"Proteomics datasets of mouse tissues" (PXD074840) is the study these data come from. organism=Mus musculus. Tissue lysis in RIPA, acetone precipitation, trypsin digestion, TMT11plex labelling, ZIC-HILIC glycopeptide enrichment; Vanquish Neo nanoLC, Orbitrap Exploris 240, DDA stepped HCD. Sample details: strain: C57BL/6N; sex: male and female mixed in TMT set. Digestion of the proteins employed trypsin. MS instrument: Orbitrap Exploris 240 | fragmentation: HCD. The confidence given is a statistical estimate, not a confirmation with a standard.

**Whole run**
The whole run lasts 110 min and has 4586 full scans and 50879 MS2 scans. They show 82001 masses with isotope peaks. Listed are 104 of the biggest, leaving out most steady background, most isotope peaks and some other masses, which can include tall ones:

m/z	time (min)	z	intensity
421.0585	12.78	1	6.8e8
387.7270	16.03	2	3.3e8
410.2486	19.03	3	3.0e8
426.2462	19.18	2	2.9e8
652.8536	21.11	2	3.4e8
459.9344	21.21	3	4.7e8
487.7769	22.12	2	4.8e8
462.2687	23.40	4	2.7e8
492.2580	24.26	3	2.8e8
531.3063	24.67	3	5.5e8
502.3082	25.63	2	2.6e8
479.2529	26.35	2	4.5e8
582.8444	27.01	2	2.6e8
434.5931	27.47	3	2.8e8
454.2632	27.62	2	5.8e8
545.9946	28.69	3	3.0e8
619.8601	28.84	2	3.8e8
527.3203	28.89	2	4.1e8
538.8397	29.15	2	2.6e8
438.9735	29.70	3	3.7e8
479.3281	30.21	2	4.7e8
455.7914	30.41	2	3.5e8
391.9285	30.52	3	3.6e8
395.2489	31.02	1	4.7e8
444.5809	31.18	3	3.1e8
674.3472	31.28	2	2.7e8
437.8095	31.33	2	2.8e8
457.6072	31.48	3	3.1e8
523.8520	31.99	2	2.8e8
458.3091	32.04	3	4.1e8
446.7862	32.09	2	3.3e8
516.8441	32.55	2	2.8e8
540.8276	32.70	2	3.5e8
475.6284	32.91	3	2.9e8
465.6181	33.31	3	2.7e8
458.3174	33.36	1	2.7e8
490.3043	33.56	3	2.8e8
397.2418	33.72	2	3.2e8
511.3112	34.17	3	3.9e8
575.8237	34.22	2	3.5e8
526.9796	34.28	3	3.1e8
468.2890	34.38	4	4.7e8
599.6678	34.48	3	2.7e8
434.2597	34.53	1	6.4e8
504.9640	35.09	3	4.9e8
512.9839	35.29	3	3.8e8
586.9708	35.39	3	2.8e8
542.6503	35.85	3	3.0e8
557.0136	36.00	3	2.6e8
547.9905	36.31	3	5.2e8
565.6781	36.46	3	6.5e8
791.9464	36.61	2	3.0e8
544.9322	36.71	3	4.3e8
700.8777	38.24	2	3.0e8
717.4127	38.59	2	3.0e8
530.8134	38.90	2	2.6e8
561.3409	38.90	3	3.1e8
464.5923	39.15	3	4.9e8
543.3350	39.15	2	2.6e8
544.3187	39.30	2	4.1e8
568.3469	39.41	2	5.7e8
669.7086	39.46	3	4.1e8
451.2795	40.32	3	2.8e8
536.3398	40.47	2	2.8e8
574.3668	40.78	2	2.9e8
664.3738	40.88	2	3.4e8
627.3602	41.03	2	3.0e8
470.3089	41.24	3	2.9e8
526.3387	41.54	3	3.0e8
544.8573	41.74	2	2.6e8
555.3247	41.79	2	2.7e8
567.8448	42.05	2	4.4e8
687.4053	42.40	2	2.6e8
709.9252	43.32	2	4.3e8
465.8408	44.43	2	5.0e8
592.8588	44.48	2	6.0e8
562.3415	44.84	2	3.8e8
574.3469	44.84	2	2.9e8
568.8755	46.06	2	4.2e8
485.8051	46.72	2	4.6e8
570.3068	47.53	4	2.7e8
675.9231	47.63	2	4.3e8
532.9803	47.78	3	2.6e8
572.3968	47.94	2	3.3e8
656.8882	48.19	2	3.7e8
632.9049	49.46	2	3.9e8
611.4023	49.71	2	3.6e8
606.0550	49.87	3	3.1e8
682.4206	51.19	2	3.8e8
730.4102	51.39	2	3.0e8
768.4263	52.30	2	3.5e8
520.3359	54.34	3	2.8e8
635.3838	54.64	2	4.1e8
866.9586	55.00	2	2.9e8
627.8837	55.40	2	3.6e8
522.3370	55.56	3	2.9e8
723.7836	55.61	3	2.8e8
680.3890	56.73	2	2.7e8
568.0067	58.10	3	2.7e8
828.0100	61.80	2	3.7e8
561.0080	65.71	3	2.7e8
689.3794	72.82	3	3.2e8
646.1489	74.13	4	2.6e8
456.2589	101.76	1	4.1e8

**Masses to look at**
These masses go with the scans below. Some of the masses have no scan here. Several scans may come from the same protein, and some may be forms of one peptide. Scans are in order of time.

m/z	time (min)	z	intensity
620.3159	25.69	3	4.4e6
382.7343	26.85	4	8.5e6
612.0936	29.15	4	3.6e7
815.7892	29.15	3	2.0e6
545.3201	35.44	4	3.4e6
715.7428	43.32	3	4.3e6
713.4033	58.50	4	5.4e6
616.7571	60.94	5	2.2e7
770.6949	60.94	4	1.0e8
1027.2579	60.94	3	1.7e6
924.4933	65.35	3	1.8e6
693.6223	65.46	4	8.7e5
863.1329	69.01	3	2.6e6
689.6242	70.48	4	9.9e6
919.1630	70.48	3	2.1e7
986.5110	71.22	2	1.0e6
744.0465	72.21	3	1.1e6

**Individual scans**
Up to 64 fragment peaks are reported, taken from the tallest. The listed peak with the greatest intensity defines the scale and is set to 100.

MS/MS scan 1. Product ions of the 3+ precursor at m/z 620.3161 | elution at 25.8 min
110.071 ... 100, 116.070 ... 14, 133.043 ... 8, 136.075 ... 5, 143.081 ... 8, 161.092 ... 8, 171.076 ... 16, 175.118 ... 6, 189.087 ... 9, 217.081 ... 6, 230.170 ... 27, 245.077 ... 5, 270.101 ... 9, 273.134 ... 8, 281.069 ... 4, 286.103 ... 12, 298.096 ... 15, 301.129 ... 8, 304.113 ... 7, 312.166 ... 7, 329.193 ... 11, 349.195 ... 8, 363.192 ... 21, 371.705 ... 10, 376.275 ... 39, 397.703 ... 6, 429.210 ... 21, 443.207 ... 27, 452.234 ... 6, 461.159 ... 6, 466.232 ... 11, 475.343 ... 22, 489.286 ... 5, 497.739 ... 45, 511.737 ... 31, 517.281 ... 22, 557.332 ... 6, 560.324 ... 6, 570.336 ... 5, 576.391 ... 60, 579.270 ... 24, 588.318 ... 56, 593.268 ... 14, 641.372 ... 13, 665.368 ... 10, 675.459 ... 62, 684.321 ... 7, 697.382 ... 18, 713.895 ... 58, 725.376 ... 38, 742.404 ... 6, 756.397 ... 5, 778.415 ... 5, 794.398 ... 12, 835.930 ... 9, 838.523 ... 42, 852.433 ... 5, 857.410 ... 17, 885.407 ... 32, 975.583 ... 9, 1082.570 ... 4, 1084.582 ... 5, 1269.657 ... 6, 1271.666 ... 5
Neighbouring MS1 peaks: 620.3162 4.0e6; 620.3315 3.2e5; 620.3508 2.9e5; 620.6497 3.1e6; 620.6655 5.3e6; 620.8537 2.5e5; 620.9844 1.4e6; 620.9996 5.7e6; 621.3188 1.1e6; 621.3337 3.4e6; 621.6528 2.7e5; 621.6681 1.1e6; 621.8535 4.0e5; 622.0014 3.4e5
Labelled peaks:
- y1, 175.12
- y3, 329.19
- y5, 570.34
- y6, 641.37
- y7, 756.40
- y8++, 557.33
- y10++, 665.37
- y11++, 713.90
- y12++, 778.42
- y13++, 835.93
- b2, 189.09
- b3, 304.11
- y3-NH3, 312.17
- b2-H2O, 171.08
- b3-H2O, 286.10
- a2, 161.09
- tag ion, 230.17
Match: STDEPSEK[+229.1629]DALQPGR, almost certain, 99%
Protein: Fructose-1,6-bisphosphatase 1 (Fbp1, Q9QXD6)

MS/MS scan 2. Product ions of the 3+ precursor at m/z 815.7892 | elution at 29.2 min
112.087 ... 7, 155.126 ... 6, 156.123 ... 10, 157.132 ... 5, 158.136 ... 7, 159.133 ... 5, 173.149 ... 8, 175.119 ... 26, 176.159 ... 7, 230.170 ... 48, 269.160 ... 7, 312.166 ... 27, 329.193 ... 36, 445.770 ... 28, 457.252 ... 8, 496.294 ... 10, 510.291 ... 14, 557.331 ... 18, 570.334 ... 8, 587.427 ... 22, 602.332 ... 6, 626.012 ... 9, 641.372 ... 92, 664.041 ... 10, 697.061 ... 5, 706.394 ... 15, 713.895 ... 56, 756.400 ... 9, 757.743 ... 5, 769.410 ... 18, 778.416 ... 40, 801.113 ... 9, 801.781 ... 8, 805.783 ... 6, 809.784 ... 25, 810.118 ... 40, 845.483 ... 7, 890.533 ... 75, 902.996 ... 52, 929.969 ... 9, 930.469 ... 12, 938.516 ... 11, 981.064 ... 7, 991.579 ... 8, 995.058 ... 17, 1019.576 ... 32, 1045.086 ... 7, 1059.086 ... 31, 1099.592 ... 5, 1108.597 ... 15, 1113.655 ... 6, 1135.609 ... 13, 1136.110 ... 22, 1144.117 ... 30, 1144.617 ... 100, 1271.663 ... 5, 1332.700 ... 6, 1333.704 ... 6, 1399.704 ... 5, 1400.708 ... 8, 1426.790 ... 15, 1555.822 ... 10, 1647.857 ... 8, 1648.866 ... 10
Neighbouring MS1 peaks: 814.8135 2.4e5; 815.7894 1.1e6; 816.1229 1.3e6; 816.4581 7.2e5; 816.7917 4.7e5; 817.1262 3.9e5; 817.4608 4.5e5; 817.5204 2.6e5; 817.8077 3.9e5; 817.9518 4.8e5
Relative to scan 1, the neutral mass is about 586.42 Da heavier. Shared peaks include scan 1's y1, y3, y5, y6, y7, y8++, y11++ and y12++. Shifted by that mass: that scan's b3 to 890.53 (b4 here).
Labelled peaks:
- y1, 175.12
- y3, 329.19
- y4, 457.25
- y5, 570.33
- y6, 641.37
- y7, 756.40
- y8, 1113.66
- y8++, 557.33
- y11, 1426.79
- y11++, 713.90
- y12, 1555.82
- y12++, 778.42
- y15++, 929.97
- b1, 587.43
- b4, 890.53
- b4++, 445.77
- b5, 1019.58
- b5++, 510.29
- b7++, 602.33
- b8, 1332.70
- b9++, 845.48
- b10++, 903.00
- b11++, 938.52
- b12++, 995.06
- b13++, 1059.09
- y3-NH3, 312.17
- y12-H2O++, 769.41
- b6-NH3, 1099.59
- a5, 991.58
- prec-H2O+++, 809.78
- prec-NH3+++, 810.12
- imm. R-NH3, 112.09
- tag ion, 230.17
- y15++ isotope, 930.47
- b8 isotope, 1333.70
Match: [+229.1629]-K[+229.1629]STDEPSEK[+229.1629]DALQPGR, almost certain, 99%
Protein: Fructose-1,6-bisphosphatase 1 (Fbp1, Q9QXD6)

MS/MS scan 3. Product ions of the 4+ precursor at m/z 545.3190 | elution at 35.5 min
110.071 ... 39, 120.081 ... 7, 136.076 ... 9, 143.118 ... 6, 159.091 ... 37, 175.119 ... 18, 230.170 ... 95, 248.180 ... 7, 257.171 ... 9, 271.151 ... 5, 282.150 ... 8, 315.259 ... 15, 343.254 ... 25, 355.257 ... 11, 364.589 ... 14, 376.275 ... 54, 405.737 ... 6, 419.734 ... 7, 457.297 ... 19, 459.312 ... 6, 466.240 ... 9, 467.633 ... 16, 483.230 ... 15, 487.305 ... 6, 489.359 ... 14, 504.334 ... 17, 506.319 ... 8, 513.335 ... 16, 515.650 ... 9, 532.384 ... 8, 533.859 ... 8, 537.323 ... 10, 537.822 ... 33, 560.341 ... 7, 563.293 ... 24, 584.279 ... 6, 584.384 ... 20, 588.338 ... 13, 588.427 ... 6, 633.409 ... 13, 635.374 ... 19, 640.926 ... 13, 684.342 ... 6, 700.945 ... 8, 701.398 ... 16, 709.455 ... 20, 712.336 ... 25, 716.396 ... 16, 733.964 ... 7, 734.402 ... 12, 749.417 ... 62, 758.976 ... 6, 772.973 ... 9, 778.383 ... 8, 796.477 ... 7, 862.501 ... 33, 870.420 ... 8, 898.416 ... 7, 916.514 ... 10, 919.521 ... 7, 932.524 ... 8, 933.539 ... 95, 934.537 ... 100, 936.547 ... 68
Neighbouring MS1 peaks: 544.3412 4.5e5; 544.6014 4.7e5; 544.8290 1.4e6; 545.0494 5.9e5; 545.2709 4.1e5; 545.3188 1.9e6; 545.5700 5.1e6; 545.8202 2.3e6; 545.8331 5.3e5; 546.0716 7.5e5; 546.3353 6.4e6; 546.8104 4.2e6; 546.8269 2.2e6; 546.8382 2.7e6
Labelled peaks:
- y1, 175.12
- y4, 466.24
- y5, 563.29
- y5++, 282.15
- y8, 778.38
- b3+++, 364.59
- b6++, 700.95
- b6+++, 467.63
- b8++, 772.97
- b8+++, 515.65
- imm. F, 120.08
- imm. Y, 136.08
- tag ion, 230.17
Match: [+229.1629]-K[+229.1629]K[+229.1629]FPPDGSAPYGAR, highly likely, 90%
Protein: Fructose-1,6-bisphosphatase 1 (Fbp1, Q9QXD6)

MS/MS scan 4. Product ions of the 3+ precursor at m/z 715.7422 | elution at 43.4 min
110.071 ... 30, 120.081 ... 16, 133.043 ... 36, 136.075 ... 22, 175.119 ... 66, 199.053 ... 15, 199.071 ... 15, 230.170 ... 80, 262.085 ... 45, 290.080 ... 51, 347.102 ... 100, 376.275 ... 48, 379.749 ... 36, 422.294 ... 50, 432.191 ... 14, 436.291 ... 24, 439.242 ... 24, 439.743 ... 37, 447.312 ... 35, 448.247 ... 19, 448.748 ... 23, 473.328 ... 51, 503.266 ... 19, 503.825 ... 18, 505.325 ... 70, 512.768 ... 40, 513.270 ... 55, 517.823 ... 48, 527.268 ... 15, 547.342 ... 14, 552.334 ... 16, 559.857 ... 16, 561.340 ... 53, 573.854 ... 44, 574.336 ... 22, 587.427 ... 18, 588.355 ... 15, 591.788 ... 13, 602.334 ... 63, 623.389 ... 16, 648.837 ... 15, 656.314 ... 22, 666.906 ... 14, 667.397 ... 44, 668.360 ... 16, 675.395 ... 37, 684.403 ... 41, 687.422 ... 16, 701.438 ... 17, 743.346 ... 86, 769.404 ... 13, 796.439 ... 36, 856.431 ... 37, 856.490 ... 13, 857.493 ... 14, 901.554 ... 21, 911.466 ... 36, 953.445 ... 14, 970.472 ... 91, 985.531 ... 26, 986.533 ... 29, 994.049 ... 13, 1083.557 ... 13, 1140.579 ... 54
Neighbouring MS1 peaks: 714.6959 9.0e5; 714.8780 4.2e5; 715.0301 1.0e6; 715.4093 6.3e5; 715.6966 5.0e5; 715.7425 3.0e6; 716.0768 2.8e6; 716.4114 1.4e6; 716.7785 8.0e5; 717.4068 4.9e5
Labelled peaks:
- y1, 376.28
- y2, 447.31
- y4, 667.40
- y5, 796.44
- y6, 911.47
- b1, 587.43
- b3++, 379.75
- b4++, 436.29
- b5++, 517.82
- b6++, 561.34
- b8++, 675.40
- b6-H2O++, 552.33
- imm. Y, 136.08
- tag ion, 230.17
Match: [+229.1629]-K[+229.1629]GNIYSLN[+0.9840]EGYAK[+229.1629], almost certain, 99%
Protein: Fructose-1,6-bisphosphatase 1 (Fbp1, Q9QXD6)

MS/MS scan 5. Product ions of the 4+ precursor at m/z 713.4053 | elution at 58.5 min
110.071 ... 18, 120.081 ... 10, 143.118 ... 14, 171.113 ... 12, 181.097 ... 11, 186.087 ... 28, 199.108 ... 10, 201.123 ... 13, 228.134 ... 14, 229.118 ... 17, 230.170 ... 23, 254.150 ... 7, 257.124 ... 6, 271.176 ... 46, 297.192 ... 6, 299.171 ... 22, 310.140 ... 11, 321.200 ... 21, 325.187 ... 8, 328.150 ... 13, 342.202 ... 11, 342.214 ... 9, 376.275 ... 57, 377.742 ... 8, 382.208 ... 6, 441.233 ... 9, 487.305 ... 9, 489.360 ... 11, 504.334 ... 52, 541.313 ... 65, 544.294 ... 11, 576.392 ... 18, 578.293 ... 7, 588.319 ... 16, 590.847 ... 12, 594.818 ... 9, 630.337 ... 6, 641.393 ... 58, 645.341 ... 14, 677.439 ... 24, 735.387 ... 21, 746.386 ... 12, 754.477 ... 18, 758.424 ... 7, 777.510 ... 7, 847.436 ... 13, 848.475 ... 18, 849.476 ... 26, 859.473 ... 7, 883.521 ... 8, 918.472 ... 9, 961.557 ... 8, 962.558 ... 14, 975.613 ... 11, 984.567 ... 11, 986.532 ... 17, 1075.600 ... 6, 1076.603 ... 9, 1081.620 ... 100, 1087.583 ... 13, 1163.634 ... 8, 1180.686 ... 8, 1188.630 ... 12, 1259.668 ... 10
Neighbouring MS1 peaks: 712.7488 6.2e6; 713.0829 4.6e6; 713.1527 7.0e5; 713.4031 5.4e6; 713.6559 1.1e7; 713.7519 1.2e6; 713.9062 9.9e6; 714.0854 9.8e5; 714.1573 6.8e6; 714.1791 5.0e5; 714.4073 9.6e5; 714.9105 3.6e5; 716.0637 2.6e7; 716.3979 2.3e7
Labelled peaks:
- y1, 376.28
- y2, 504.33
- y3, 641.39
- y3++, 321.20
- y4, 754.48
- y4++, 377.74
- y5, 883.52
- y6, 984.57
- y7, 1081.62
- y7++, 541.31
- y8, 1180.69
- y8++, 590.85
- b3, 186.09
- b4, 299.17
- y2-NH3, 487.31
- a4, 271.18
- int(GL-CO), 143.12
- int(GL), 171.11
- int(PT-H2O), 181.10
- int(PT), 199.11
- int(DI-CO), 201.12
- int(GGL), 228.13
- int(DI), 229.12
- int(PTE-H2O), 310.14
- int(PTE), 328.15
- int(DIL), 342.20
- int(PTEI), 441.23
- int(PTEIH), 578.29
- int(DK[+229.1629]D), 588.32
- int(GDK[+229.1629]D), 645.34
- imm. H, 110.07
- tag ion, 230.17
Match: AGGLATTGDK[+229.1629]DILDIVPTEIHQK[+229.1629], highly likely, 90%
Protein: Fructose-1,6-bisphosphatase 1 (Fbp1, Q9QXD6)

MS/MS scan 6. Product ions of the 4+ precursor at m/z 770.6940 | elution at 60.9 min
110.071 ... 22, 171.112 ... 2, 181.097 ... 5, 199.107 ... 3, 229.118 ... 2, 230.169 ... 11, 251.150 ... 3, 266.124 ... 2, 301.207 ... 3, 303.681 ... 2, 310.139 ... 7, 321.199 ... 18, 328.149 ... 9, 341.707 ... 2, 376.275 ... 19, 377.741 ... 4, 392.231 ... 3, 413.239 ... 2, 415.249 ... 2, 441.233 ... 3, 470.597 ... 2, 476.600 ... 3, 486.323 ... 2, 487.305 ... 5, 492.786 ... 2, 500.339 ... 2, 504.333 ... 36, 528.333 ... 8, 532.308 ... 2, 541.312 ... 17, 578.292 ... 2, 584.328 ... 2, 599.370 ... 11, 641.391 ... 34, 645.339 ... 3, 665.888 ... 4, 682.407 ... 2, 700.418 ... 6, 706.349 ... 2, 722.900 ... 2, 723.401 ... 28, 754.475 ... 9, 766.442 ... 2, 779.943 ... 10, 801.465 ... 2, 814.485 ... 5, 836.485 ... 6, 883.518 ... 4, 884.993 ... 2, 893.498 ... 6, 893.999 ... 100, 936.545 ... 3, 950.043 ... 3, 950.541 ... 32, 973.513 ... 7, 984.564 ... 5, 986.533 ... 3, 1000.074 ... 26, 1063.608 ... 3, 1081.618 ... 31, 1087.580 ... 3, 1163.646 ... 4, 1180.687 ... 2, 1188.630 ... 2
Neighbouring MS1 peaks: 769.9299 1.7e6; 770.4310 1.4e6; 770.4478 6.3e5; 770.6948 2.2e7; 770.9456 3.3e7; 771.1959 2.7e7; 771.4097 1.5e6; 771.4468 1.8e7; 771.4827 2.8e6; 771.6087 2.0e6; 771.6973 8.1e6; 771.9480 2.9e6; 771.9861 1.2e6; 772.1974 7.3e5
Against scan 5, the neutral mass is about 229.15 Da heavier. Shared peaks include that scan's y3++, y4, y4++, y5, y6, y7, y7++ and y8. Shifted by that mass: that scan's b3 to 415.25, b4 to 528.33.
Labelled peaks:
- y1, 376.28
- y2, 504.33
- y3, 641.39
- y3++, 321.20
- y4, 754.48
- y4++, 377.74
- y5, 883.52
- y6, 984.56
- y6++, 492.79
- y7, 1081.62
- y7++, 541.31
- y8, 1180.69
- b1, 301.21
- b3, 415.25
- b4, 528.33
- b5, 599.37
- b6, 700.42
- b7, 801.47
- b9, 973.51
- b10++, 665.89
- b11++, 723.40
- b12++, 779.94
- b13++, 836.49
- b14++, 894.00
- b15++, 950.54
- b16++, 1000.07
- b19++, 1163.65
- y2-H2O, 486.32
- y2-NH3, 487.31
- y7-H2O, 1063.61
- y7-H2O++, 532.31
- b6-H2O, 682.41
- b14-H2O++, 884.99
- a4, 500.34
- prec-NH3++++, 766.44
- int(GL), 171.11
- int(PT-H2O), 181.10
- int(PT), 199.11
- int(DI), 229.12
- int(IH), 251.15
- int(HQ), 266.12
- int(PTE-H2O), 310.14
- int(PTE), 328.15
- int(PTEI), 441.23
- int(PTEIH), 578.29
- int(GDK[+229.1629]D), 645.34
- int(PTEIHQ), 706.35
- imm. H, 110.07
- tag ion, 230.17
Match: [+229.1629]-AGGLATTGDK[+229.1629]DILDIVPTEIHQK[+229.1629], almost certain, 99%
Protein: Fructose-1,6-bisphosphatase 1 (Fbp1, Q9QXD6)

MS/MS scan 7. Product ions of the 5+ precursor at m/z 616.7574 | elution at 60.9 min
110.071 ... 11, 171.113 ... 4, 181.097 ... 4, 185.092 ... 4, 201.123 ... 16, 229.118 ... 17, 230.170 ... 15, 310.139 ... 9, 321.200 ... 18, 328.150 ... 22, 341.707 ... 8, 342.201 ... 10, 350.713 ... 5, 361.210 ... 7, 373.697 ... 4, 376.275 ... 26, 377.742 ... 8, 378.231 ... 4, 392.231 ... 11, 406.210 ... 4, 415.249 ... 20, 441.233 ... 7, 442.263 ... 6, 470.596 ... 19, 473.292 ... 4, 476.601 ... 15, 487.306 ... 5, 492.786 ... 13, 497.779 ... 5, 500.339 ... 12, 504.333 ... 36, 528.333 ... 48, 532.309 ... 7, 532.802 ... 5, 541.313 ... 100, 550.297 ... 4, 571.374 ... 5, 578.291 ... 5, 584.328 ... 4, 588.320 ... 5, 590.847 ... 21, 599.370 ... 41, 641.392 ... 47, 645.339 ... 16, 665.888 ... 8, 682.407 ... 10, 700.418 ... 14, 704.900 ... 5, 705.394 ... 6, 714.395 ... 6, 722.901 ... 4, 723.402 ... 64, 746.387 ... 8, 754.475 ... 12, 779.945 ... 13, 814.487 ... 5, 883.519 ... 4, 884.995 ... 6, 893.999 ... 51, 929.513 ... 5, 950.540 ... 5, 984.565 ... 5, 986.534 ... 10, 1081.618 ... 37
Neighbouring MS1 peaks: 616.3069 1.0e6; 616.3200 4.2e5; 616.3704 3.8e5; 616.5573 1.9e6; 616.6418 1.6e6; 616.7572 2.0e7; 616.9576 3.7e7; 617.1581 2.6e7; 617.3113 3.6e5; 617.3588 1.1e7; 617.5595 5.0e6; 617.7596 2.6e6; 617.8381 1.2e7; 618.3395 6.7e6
Same neutral mass as scan 6, in a different charge state and at about the same time. The peaks in common include that scan's y3++, y4, y4++, y5, y6, y6++, y7 and y7++.
Labelled peaks:
- y1, 376.28
- y2, 504.33
- y3, 641.39
- y3++, 321.20
- y4, 754.48
- y4++, 377.74
- y5, 883.52
- y5++, 442.26
- y6, 984.57
- y6++, 492.79
- y7, 1081.62
- y7++, 541.31
- y7+++, 361.21
- y8++, 590.85
- y10++, 704.90
- b3, 415.25
- b4, 528.33
- b5, 599.37
- b6, 700.42
- b10++, 665.89
- b11++, 723.40
- b12++, 779.95
- b14++, 894.00
- b15++, 950.54
- y2-NH3, 487.31
- y7-H2O++, 532.31
- y7-NH3++, 532.80
- b6-H2O, 682.41
- b11-H2O++, 714.40
- b14-H2O++, 885.00
- a4, 500.34
- a5, 571.37
- int(GL), 171.11
- int(DI-CO), 201.12
- int(DI), 229.12
- int(PTE-H2O), 310.14
- int(PTE), 328.15
- int(DIL), 342.20
- int(PTEI), 441.23
- int(DK[+229.1629]), 473.29
- int(PTEIH), 578.29
- int(DK[+229.1629]D), 588.32
- int(GDK[+229.1629]D), 645.34
- imm. H, 110.07
- tag ion, 230.17
Match: [+229.1629]-AGGLATTGDK[+229.1629]DILDIVPTEIHQK[+229.1629], almost certain, 99%
Protein: Fructose-1,6-bisphosphatase 1 (Fbp1, Q9QXD6)

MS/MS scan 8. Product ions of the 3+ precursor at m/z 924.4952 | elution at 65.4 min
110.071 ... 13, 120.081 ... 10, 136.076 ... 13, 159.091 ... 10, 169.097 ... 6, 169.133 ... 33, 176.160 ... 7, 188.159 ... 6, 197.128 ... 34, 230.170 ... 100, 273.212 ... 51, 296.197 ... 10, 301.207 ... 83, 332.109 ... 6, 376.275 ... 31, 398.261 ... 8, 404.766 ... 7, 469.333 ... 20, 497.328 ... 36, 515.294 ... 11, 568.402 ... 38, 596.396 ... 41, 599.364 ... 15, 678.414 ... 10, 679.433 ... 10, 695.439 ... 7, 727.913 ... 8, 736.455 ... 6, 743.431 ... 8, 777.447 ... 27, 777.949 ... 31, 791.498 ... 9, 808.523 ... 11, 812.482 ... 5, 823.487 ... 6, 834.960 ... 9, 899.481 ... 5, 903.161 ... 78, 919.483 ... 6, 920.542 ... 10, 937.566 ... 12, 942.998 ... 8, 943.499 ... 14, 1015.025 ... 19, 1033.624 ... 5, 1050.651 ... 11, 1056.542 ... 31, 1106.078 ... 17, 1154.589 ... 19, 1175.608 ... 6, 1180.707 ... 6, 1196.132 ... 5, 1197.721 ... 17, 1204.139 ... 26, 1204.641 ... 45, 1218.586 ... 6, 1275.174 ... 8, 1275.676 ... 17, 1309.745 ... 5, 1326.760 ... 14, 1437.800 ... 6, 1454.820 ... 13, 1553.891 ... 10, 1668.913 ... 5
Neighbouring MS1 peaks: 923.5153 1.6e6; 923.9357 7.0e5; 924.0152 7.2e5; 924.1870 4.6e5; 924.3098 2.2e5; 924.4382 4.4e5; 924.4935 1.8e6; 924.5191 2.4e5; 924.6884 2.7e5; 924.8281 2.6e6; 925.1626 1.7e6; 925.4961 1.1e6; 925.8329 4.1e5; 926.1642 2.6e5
Labelled peaks:
- y1, 376.28
- y3, 695.44
- y4, 808.52
- y4++, 404.77
- y5, 937.57
- y6, 1050.65
- y7, 1197.72
- y7++, 599.36
- y8, 1326.76
- y9, 1454.82
- y9++, 727.91
- y10, 1553.89
- y10++, 777.45
- y11, 1668.91
- y11++, 834.96
- y12++, 899.48
- y13++, 943.00
- y15++, 1015.03
- b1, 301.21
- b2, 398.26
- b3, 497.33
- b4, 596.40
- b5, 743.43
- b10, 1218.59
- y3-NH3, 678.41
- y4-NH3, 791.50
- y5-NH3, 920.54
- y6-NH3, 1033.62
- y8-NH3, 1309.75
- y9-NH3, 1437.80
- b5-CH4SO, 679.43
- b6-CH4SO, 736.46
- b7-CH4SO, 823.49
- b10-CH4SO, 1154.59
- a1, 273.21
- a3, 469.33
- a4, 568.40
- prec-CH4SO+++, 903.16
- int(PV-CO), 169.13
- int(PV), 197.13
- int(PVV), 296.20
- int(SED), 332.11
- imm. F, 120.08
- imm. Y, 136.08
- tag ion, 230.17
- y10++ isotope, 777.95
- y13++ isotope, 943.50
Match: [+229.1629]-APVVM[+15.9949]GSSEDVQEFLEIYRK[+229.1629], almost certain, 99%
Protein: Fructose-1,6-bisphosphatase 1 (Fbp1, Q9QXD6)

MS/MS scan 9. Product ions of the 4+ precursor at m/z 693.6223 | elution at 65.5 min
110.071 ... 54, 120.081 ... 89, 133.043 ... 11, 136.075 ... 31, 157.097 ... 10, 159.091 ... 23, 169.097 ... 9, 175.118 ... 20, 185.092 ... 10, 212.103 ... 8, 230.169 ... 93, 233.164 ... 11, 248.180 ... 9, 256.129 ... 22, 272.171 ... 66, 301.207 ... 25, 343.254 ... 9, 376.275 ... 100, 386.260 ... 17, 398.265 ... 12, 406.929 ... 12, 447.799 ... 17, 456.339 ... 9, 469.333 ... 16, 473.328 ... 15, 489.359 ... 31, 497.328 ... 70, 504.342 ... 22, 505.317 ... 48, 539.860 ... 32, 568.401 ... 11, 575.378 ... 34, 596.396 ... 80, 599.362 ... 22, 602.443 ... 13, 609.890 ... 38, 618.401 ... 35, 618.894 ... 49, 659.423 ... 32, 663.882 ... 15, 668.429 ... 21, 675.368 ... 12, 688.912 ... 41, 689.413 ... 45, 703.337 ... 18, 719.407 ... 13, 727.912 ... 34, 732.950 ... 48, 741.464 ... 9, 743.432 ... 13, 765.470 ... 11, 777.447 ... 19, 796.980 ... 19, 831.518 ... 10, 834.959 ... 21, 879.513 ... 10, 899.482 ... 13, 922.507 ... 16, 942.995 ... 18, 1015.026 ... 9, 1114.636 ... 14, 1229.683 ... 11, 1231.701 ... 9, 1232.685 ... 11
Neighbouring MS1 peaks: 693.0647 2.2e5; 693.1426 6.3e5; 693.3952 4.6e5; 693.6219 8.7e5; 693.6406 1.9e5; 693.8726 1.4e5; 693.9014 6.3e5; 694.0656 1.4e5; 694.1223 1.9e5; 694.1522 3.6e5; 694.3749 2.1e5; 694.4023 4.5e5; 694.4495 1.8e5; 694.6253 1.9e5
The same neutral mass as scan 8, in a different charge state and at about the same time. The peaks in common include that scan's y1, y7++, y9++, y10++, y11++, y12++, y13++ and y15++.
Labelled peaks:
- y1, 376.28
- y7++, 599.36
- y8++, 663.88
- y9++, 727.91
- y10++, 777.45
- y11++, 834.96
- y12++, 899.48
- y13++, 943.00
- y15++, 1015.03
- b1, 301.21
- b3, 497.33
- b4, 596.40
- b5, 743.43
- a3, 469.33
- a4, 568.40
- imm. F, 120.08
- imm. Y, 136.08
- tag ion, 230.17
Match: [+229.1629]-APVVM[+15.9949]GSSEDVQEFLEIYRK[+229.1629], almost certain, 99%
Protein: Fructose-1,6-bisphosphatase 1 (Fbp1, Q9QXD6)

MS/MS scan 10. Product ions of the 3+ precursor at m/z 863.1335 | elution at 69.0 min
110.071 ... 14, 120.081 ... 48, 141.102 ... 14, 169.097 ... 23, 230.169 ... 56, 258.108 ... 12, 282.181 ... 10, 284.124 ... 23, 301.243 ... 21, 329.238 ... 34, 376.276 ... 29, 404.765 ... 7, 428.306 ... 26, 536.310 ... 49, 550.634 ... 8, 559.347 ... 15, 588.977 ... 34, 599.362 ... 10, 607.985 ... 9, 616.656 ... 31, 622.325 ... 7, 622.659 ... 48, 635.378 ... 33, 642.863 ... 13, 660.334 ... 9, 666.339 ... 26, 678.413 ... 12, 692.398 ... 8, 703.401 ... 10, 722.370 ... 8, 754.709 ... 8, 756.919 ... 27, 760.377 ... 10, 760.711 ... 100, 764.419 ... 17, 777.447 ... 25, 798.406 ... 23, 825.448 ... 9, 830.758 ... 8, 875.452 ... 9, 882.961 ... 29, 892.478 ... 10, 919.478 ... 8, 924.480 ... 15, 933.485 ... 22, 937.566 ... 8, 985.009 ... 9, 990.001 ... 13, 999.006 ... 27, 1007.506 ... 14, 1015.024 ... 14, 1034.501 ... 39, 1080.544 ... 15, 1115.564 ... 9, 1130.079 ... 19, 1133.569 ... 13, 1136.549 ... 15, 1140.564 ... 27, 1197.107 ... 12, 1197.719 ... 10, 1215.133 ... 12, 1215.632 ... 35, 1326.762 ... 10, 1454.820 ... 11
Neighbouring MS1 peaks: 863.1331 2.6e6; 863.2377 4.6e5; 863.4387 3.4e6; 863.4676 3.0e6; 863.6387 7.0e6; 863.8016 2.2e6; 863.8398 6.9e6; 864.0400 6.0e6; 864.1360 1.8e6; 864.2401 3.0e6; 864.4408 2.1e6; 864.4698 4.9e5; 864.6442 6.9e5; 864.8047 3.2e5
Relative to scan 9, the neutral mass is about 184.08 Da lighter. Recurring here: scan 9's y1, y7++, y10++ and y15++. Shifted by that mass: that scan's b5 to 559.35 (b3 here).
Labelled peaks:
- y1, 376.28
- y4++, 404.77
- y5, 937.57
- y7, 1197.72
- y7++, 599.36
- y8, 1326.76
- y9, 1454.82
- y10++, 777.45
- y15++, 1015.02
- y16++, 1080.54
- y17++, 1130.08
- b1, 329.24
- b2, 428.31
- b3, 559.35
- b5, 703.40
- b7, 919.48
- b8, 1034.50
- b9, 1133.57
- y3-NH3, 678.41
- b9-H2O, 1115.56
- a1, 301.24
- imm. F, 120.08
- tag ion, 230.17
Match: [+229.1629]-VVMGSSEDVQEFLEIYRK[+229.1629], almost certain, 99%
Protein: Fructose-1,6-bisphosphatase 1 (Fbp1, Q9QXD6)

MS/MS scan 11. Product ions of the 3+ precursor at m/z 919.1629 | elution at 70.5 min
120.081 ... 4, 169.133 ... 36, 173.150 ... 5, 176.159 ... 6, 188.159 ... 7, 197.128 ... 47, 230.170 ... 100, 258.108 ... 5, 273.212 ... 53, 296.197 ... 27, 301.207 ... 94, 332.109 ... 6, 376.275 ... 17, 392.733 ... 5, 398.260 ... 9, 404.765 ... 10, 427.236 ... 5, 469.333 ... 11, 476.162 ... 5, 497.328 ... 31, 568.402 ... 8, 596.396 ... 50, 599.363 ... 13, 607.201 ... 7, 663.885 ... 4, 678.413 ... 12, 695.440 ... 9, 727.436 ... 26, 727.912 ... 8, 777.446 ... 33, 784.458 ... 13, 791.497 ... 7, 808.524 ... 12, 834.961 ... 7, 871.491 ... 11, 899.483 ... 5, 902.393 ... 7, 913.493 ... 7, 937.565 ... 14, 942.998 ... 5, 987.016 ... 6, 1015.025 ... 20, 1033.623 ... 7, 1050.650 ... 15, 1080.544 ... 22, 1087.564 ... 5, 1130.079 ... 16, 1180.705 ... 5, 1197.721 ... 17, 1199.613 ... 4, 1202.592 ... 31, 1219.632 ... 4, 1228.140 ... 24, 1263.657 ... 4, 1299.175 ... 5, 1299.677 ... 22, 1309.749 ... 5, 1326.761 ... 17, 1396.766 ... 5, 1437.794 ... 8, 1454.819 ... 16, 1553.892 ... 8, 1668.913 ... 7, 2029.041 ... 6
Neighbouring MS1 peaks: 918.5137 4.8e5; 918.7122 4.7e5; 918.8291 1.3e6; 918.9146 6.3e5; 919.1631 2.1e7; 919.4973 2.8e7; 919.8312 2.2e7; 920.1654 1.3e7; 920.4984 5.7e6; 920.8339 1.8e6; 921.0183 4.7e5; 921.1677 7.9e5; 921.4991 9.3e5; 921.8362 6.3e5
Relative to scan 9, the neutral mass is about 15.99 Da lighter. The peaks in common include that scan's y7++, y8++, y9++, y10++, y11++, y12++, y13++ and y15++. Shifted by that mass: that scan's b5 to 727.44.
Labelled peaks:
- y1, 376.28
- y3, 695.44
- y4, 808.52
- y4++, 404.77
- y5, 937.57
- y6, 1050.65
- y7, 1197.72
- y7++, 599.36
- y8, 1326.76
- y8++, 663.89
- y9, 1454.82
- y9++, 727.91
- y10, 1553.89
- y10++, 777.45
- y11, 1668.91
- y11++, 834.96
- y12++, 899.48
- y13++, 943.00
- y15, 2029.04
- y15++, 1015.03
- y16++, 1080.54
- y17++, 1130.08
- y19++, 1228.14
- b1, 301.21
- b2, 398.26
- b3, 497.33
- b4, 596.40
- b5, 727.44
- b6, 784.46
- b7, 871.49
- b9, 1087.56
- b10, 1202.59
- y3-NH3, 678.41
- y4-NH3, 791.50
- y6-NH3, 1033.62
- y9-NH3, 1437.79
- y19-NH3++, 1219.63
- a1, 273.21
- a3, 469.33
- a4, 568.40
- prec-NH3+++, 913.49
- int(PV-CO), 169.13
- int(PV), 197.13
- int(QE), 258.11
- int(PVV), 296.20
- int(SED), 332.11
- int(PVVM), 427.24
- imm. F, 120.08
- tag ion, 230.17
Match: [+229.1629]-APVVMGSSEDVQEFLEIYRK[+229.1629], almost certain, 99%
Protein: Fructose-1,6-bisphosphatase 1 (Fbp1, Q9QXD6)

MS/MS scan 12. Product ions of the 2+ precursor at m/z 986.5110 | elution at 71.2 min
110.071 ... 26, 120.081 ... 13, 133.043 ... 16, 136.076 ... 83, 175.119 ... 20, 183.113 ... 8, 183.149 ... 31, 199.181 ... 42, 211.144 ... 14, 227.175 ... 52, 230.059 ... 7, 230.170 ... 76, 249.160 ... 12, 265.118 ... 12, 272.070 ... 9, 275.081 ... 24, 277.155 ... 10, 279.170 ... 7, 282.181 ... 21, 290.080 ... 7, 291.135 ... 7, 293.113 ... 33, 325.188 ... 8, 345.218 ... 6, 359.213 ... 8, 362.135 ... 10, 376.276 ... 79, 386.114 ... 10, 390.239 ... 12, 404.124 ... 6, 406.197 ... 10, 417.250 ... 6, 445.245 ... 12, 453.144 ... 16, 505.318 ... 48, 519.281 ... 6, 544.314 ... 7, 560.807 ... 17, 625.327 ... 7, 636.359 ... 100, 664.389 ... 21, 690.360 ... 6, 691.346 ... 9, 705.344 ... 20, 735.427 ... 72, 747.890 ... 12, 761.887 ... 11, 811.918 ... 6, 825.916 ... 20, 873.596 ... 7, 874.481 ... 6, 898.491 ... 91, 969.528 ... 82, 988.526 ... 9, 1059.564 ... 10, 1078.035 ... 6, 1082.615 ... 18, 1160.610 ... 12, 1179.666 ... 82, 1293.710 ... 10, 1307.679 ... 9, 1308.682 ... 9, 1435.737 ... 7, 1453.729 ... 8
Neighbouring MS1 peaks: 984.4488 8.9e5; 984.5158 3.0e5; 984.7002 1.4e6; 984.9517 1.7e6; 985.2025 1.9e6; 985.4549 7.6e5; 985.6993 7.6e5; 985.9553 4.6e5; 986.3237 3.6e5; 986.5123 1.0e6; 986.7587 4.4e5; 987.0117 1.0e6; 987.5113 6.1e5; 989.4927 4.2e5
Labelled peaks:
- y1, 376.28
- y2, 505.32
- y3, 636.36
- y4, 735.43
- y5, 898.49
- y6, 969.53
- y7, 1082.62
- y8, 1179.67
- y9, 1293.71
- y10, 1453.73
- b2, 227.18
- b3, 390.24
- b4, 519.28
- y10-H2O, 1435.74
- a2, 199.18
- int(PI-CO), 183.15
- int(PI), 211.14
- int(LY-CO), 249.16
- int(YE-CO), 265.12
- int(EC[+57.0215]-H2O), 272.07
- int(C[+57.0215]N), 275.08
- int(LY), 277.16
- int(PIA), 282.18
- int(EC[+57.0215]), 290.08
- int(YE), 293.11
- int(NPI), 325.19
- int(EC[+57.0215]N-H2O), 386.11
- int(EC[+57.0215]N), 404.12
- int(LYE), 406.20
- int(PIAY), 445.25
- int(YEC[+57.0215]), 453.14
- int(PIAYV), 544.31
- imm. C(cam), 133.04
- imm. Y, 136.08
- tag ion, 230.17
Match: LLYEC[+57.0215]NPIAYVMEK[+229.1629], almost certain, 99%
Protein: Fructose-1,6-bisphosphatase 1 (Fbp1, Q9QXD6)

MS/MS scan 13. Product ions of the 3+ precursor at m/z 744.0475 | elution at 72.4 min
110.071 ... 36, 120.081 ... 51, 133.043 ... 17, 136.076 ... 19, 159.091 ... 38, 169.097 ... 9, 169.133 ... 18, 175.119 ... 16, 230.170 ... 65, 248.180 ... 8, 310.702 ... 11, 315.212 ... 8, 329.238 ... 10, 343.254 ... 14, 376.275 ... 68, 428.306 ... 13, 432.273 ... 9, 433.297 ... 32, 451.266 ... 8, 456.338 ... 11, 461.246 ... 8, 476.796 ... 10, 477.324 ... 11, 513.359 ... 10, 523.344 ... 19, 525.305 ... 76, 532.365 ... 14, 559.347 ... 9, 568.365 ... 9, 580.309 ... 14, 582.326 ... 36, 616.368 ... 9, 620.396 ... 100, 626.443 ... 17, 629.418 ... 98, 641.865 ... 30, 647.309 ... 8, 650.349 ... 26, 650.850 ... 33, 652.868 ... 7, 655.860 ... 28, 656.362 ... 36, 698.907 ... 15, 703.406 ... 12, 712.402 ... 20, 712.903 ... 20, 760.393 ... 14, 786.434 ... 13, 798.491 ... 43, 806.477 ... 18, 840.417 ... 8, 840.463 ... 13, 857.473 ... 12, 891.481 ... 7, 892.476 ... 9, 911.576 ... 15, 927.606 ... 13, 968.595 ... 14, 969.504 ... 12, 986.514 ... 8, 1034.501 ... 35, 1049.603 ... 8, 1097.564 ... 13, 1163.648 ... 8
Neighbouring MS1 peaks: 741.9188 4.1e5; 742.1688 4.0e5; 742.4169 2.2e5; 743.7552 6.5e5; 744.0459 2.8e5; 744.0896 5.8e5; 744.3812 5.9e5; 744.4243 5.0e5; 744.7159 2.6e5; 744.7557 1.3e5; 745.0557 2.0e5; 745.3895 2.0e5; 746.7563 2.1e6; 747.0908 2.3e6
Compared with scan 10, this peptide measures about 357.26 Da lighter. Recurring here: that scan's b1, b2, b3, b5 and b8. Moved by the same mass: that scan's y5 to 580.31 (y4 here), y7 to 840.46 (y6 here), y8 to 969.50 (y7 here), y9 to 1097.56 (y8 here).
Labelled peaks:
- y1, 175.12
- y3, 451.27
- y4, 580.31
- y6, 840.46
- y7, 969.50
- y8, 1097.56
- b1, 329.24
- b2, 428.31
- b3, 559.35
- b4, 616.37
- b5, 703.41
- b8, 1034.50
- imm. F, 120.08
- imm. Y, 136.08
- tag ion, 230.17
Match: [+229.1629]-VVMGSSEDVQEFLEIYR, almost certain, 99%
Protein: Fructose-1,6-bisphosphatase 1 (Fbp1, Q9QXD6)

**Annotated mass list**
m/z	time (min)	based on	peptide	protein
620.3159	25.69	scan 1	STDEPSEK[+229.1629]DALQPGR	Fbp1
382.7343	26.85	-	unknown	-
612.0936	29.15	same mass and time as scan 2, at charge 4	[+229.1629]-K[+229.1629]STDEPSEK[+229.1629]DALQPGR	Fbp1
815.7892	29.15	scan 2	[+229.1629]-K[+229.1629]STDEPSEK[+229.1629]DALQPGR	Fbp1
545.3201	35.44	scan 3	[+229.1629]-K[+229.1629]K[+229.1629]FPPDGSAPYGAR	Fbp1
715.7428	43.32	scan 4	[+229.1629]-K[+229.1629]GNIYSLN[+0.9840]EGYAK[+229.1629]	Fbp1
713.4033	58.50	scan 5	AGGLATTGDK[+229.1629]DILDIVPTEIHQK[+229.1629]	Fbp1
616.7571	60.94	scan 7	[+229.1629]-AGGLATTGDK[+229.1629]DILDIVPTEIHQK[+229.1629]	Fbp1
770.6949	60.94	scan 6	[+229.1629]-AGGLATTGDK[+229.1629]DILDIVPTEIHQK[+229.1629]	Fbp1
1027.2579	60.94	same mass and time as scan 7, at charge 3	[+229.1629]-AGGLATTGDK[+229.1629]DILDIVPTEIHQK[+229.1629]	Fbp1
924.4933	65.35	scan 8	[+229.1629]-APVVM[+15.9949]GSSEDVQEFLEIYRK[+229.1629]	Fbp1
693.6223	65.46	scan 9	[+229.1629]-APVVM[+15.9949]GSSEDVQEFLEIYRK[+229.1629]	Fbp1
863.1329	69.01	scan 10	[+229.1629]-VVMGSSEDVQEFLEIYRK[+229.1629]	Fbp1
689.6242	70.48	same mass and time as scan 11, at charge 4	[+229.1629]-APVVMGSSEDVQEFLEIYRK[+229.1629]	Fbp1
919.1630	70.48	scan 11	[+229.1629]-APVVMGSSEDVQEFLEIYRK[+229.1629]	Fbp1
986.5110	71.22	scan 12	LLYEC[+57.0215]NPIAYVMEK[+229.1629]	Fbp1
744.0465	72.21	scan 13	[+229.1629]-VVMGSSEDVQEFLEIYR	Fbp1

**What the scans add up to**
- Scans 1, 2, 3, 4, 5, 6, 7, 8, 9, 10, 11, 12 and 13: 9 peptides of Fructose-1,6-bisphosphatase 1 (Fbp1, Q9QXD6). These scans cover residues 143-158, 206-218, 231-244 and 278-334 of its 338 residues.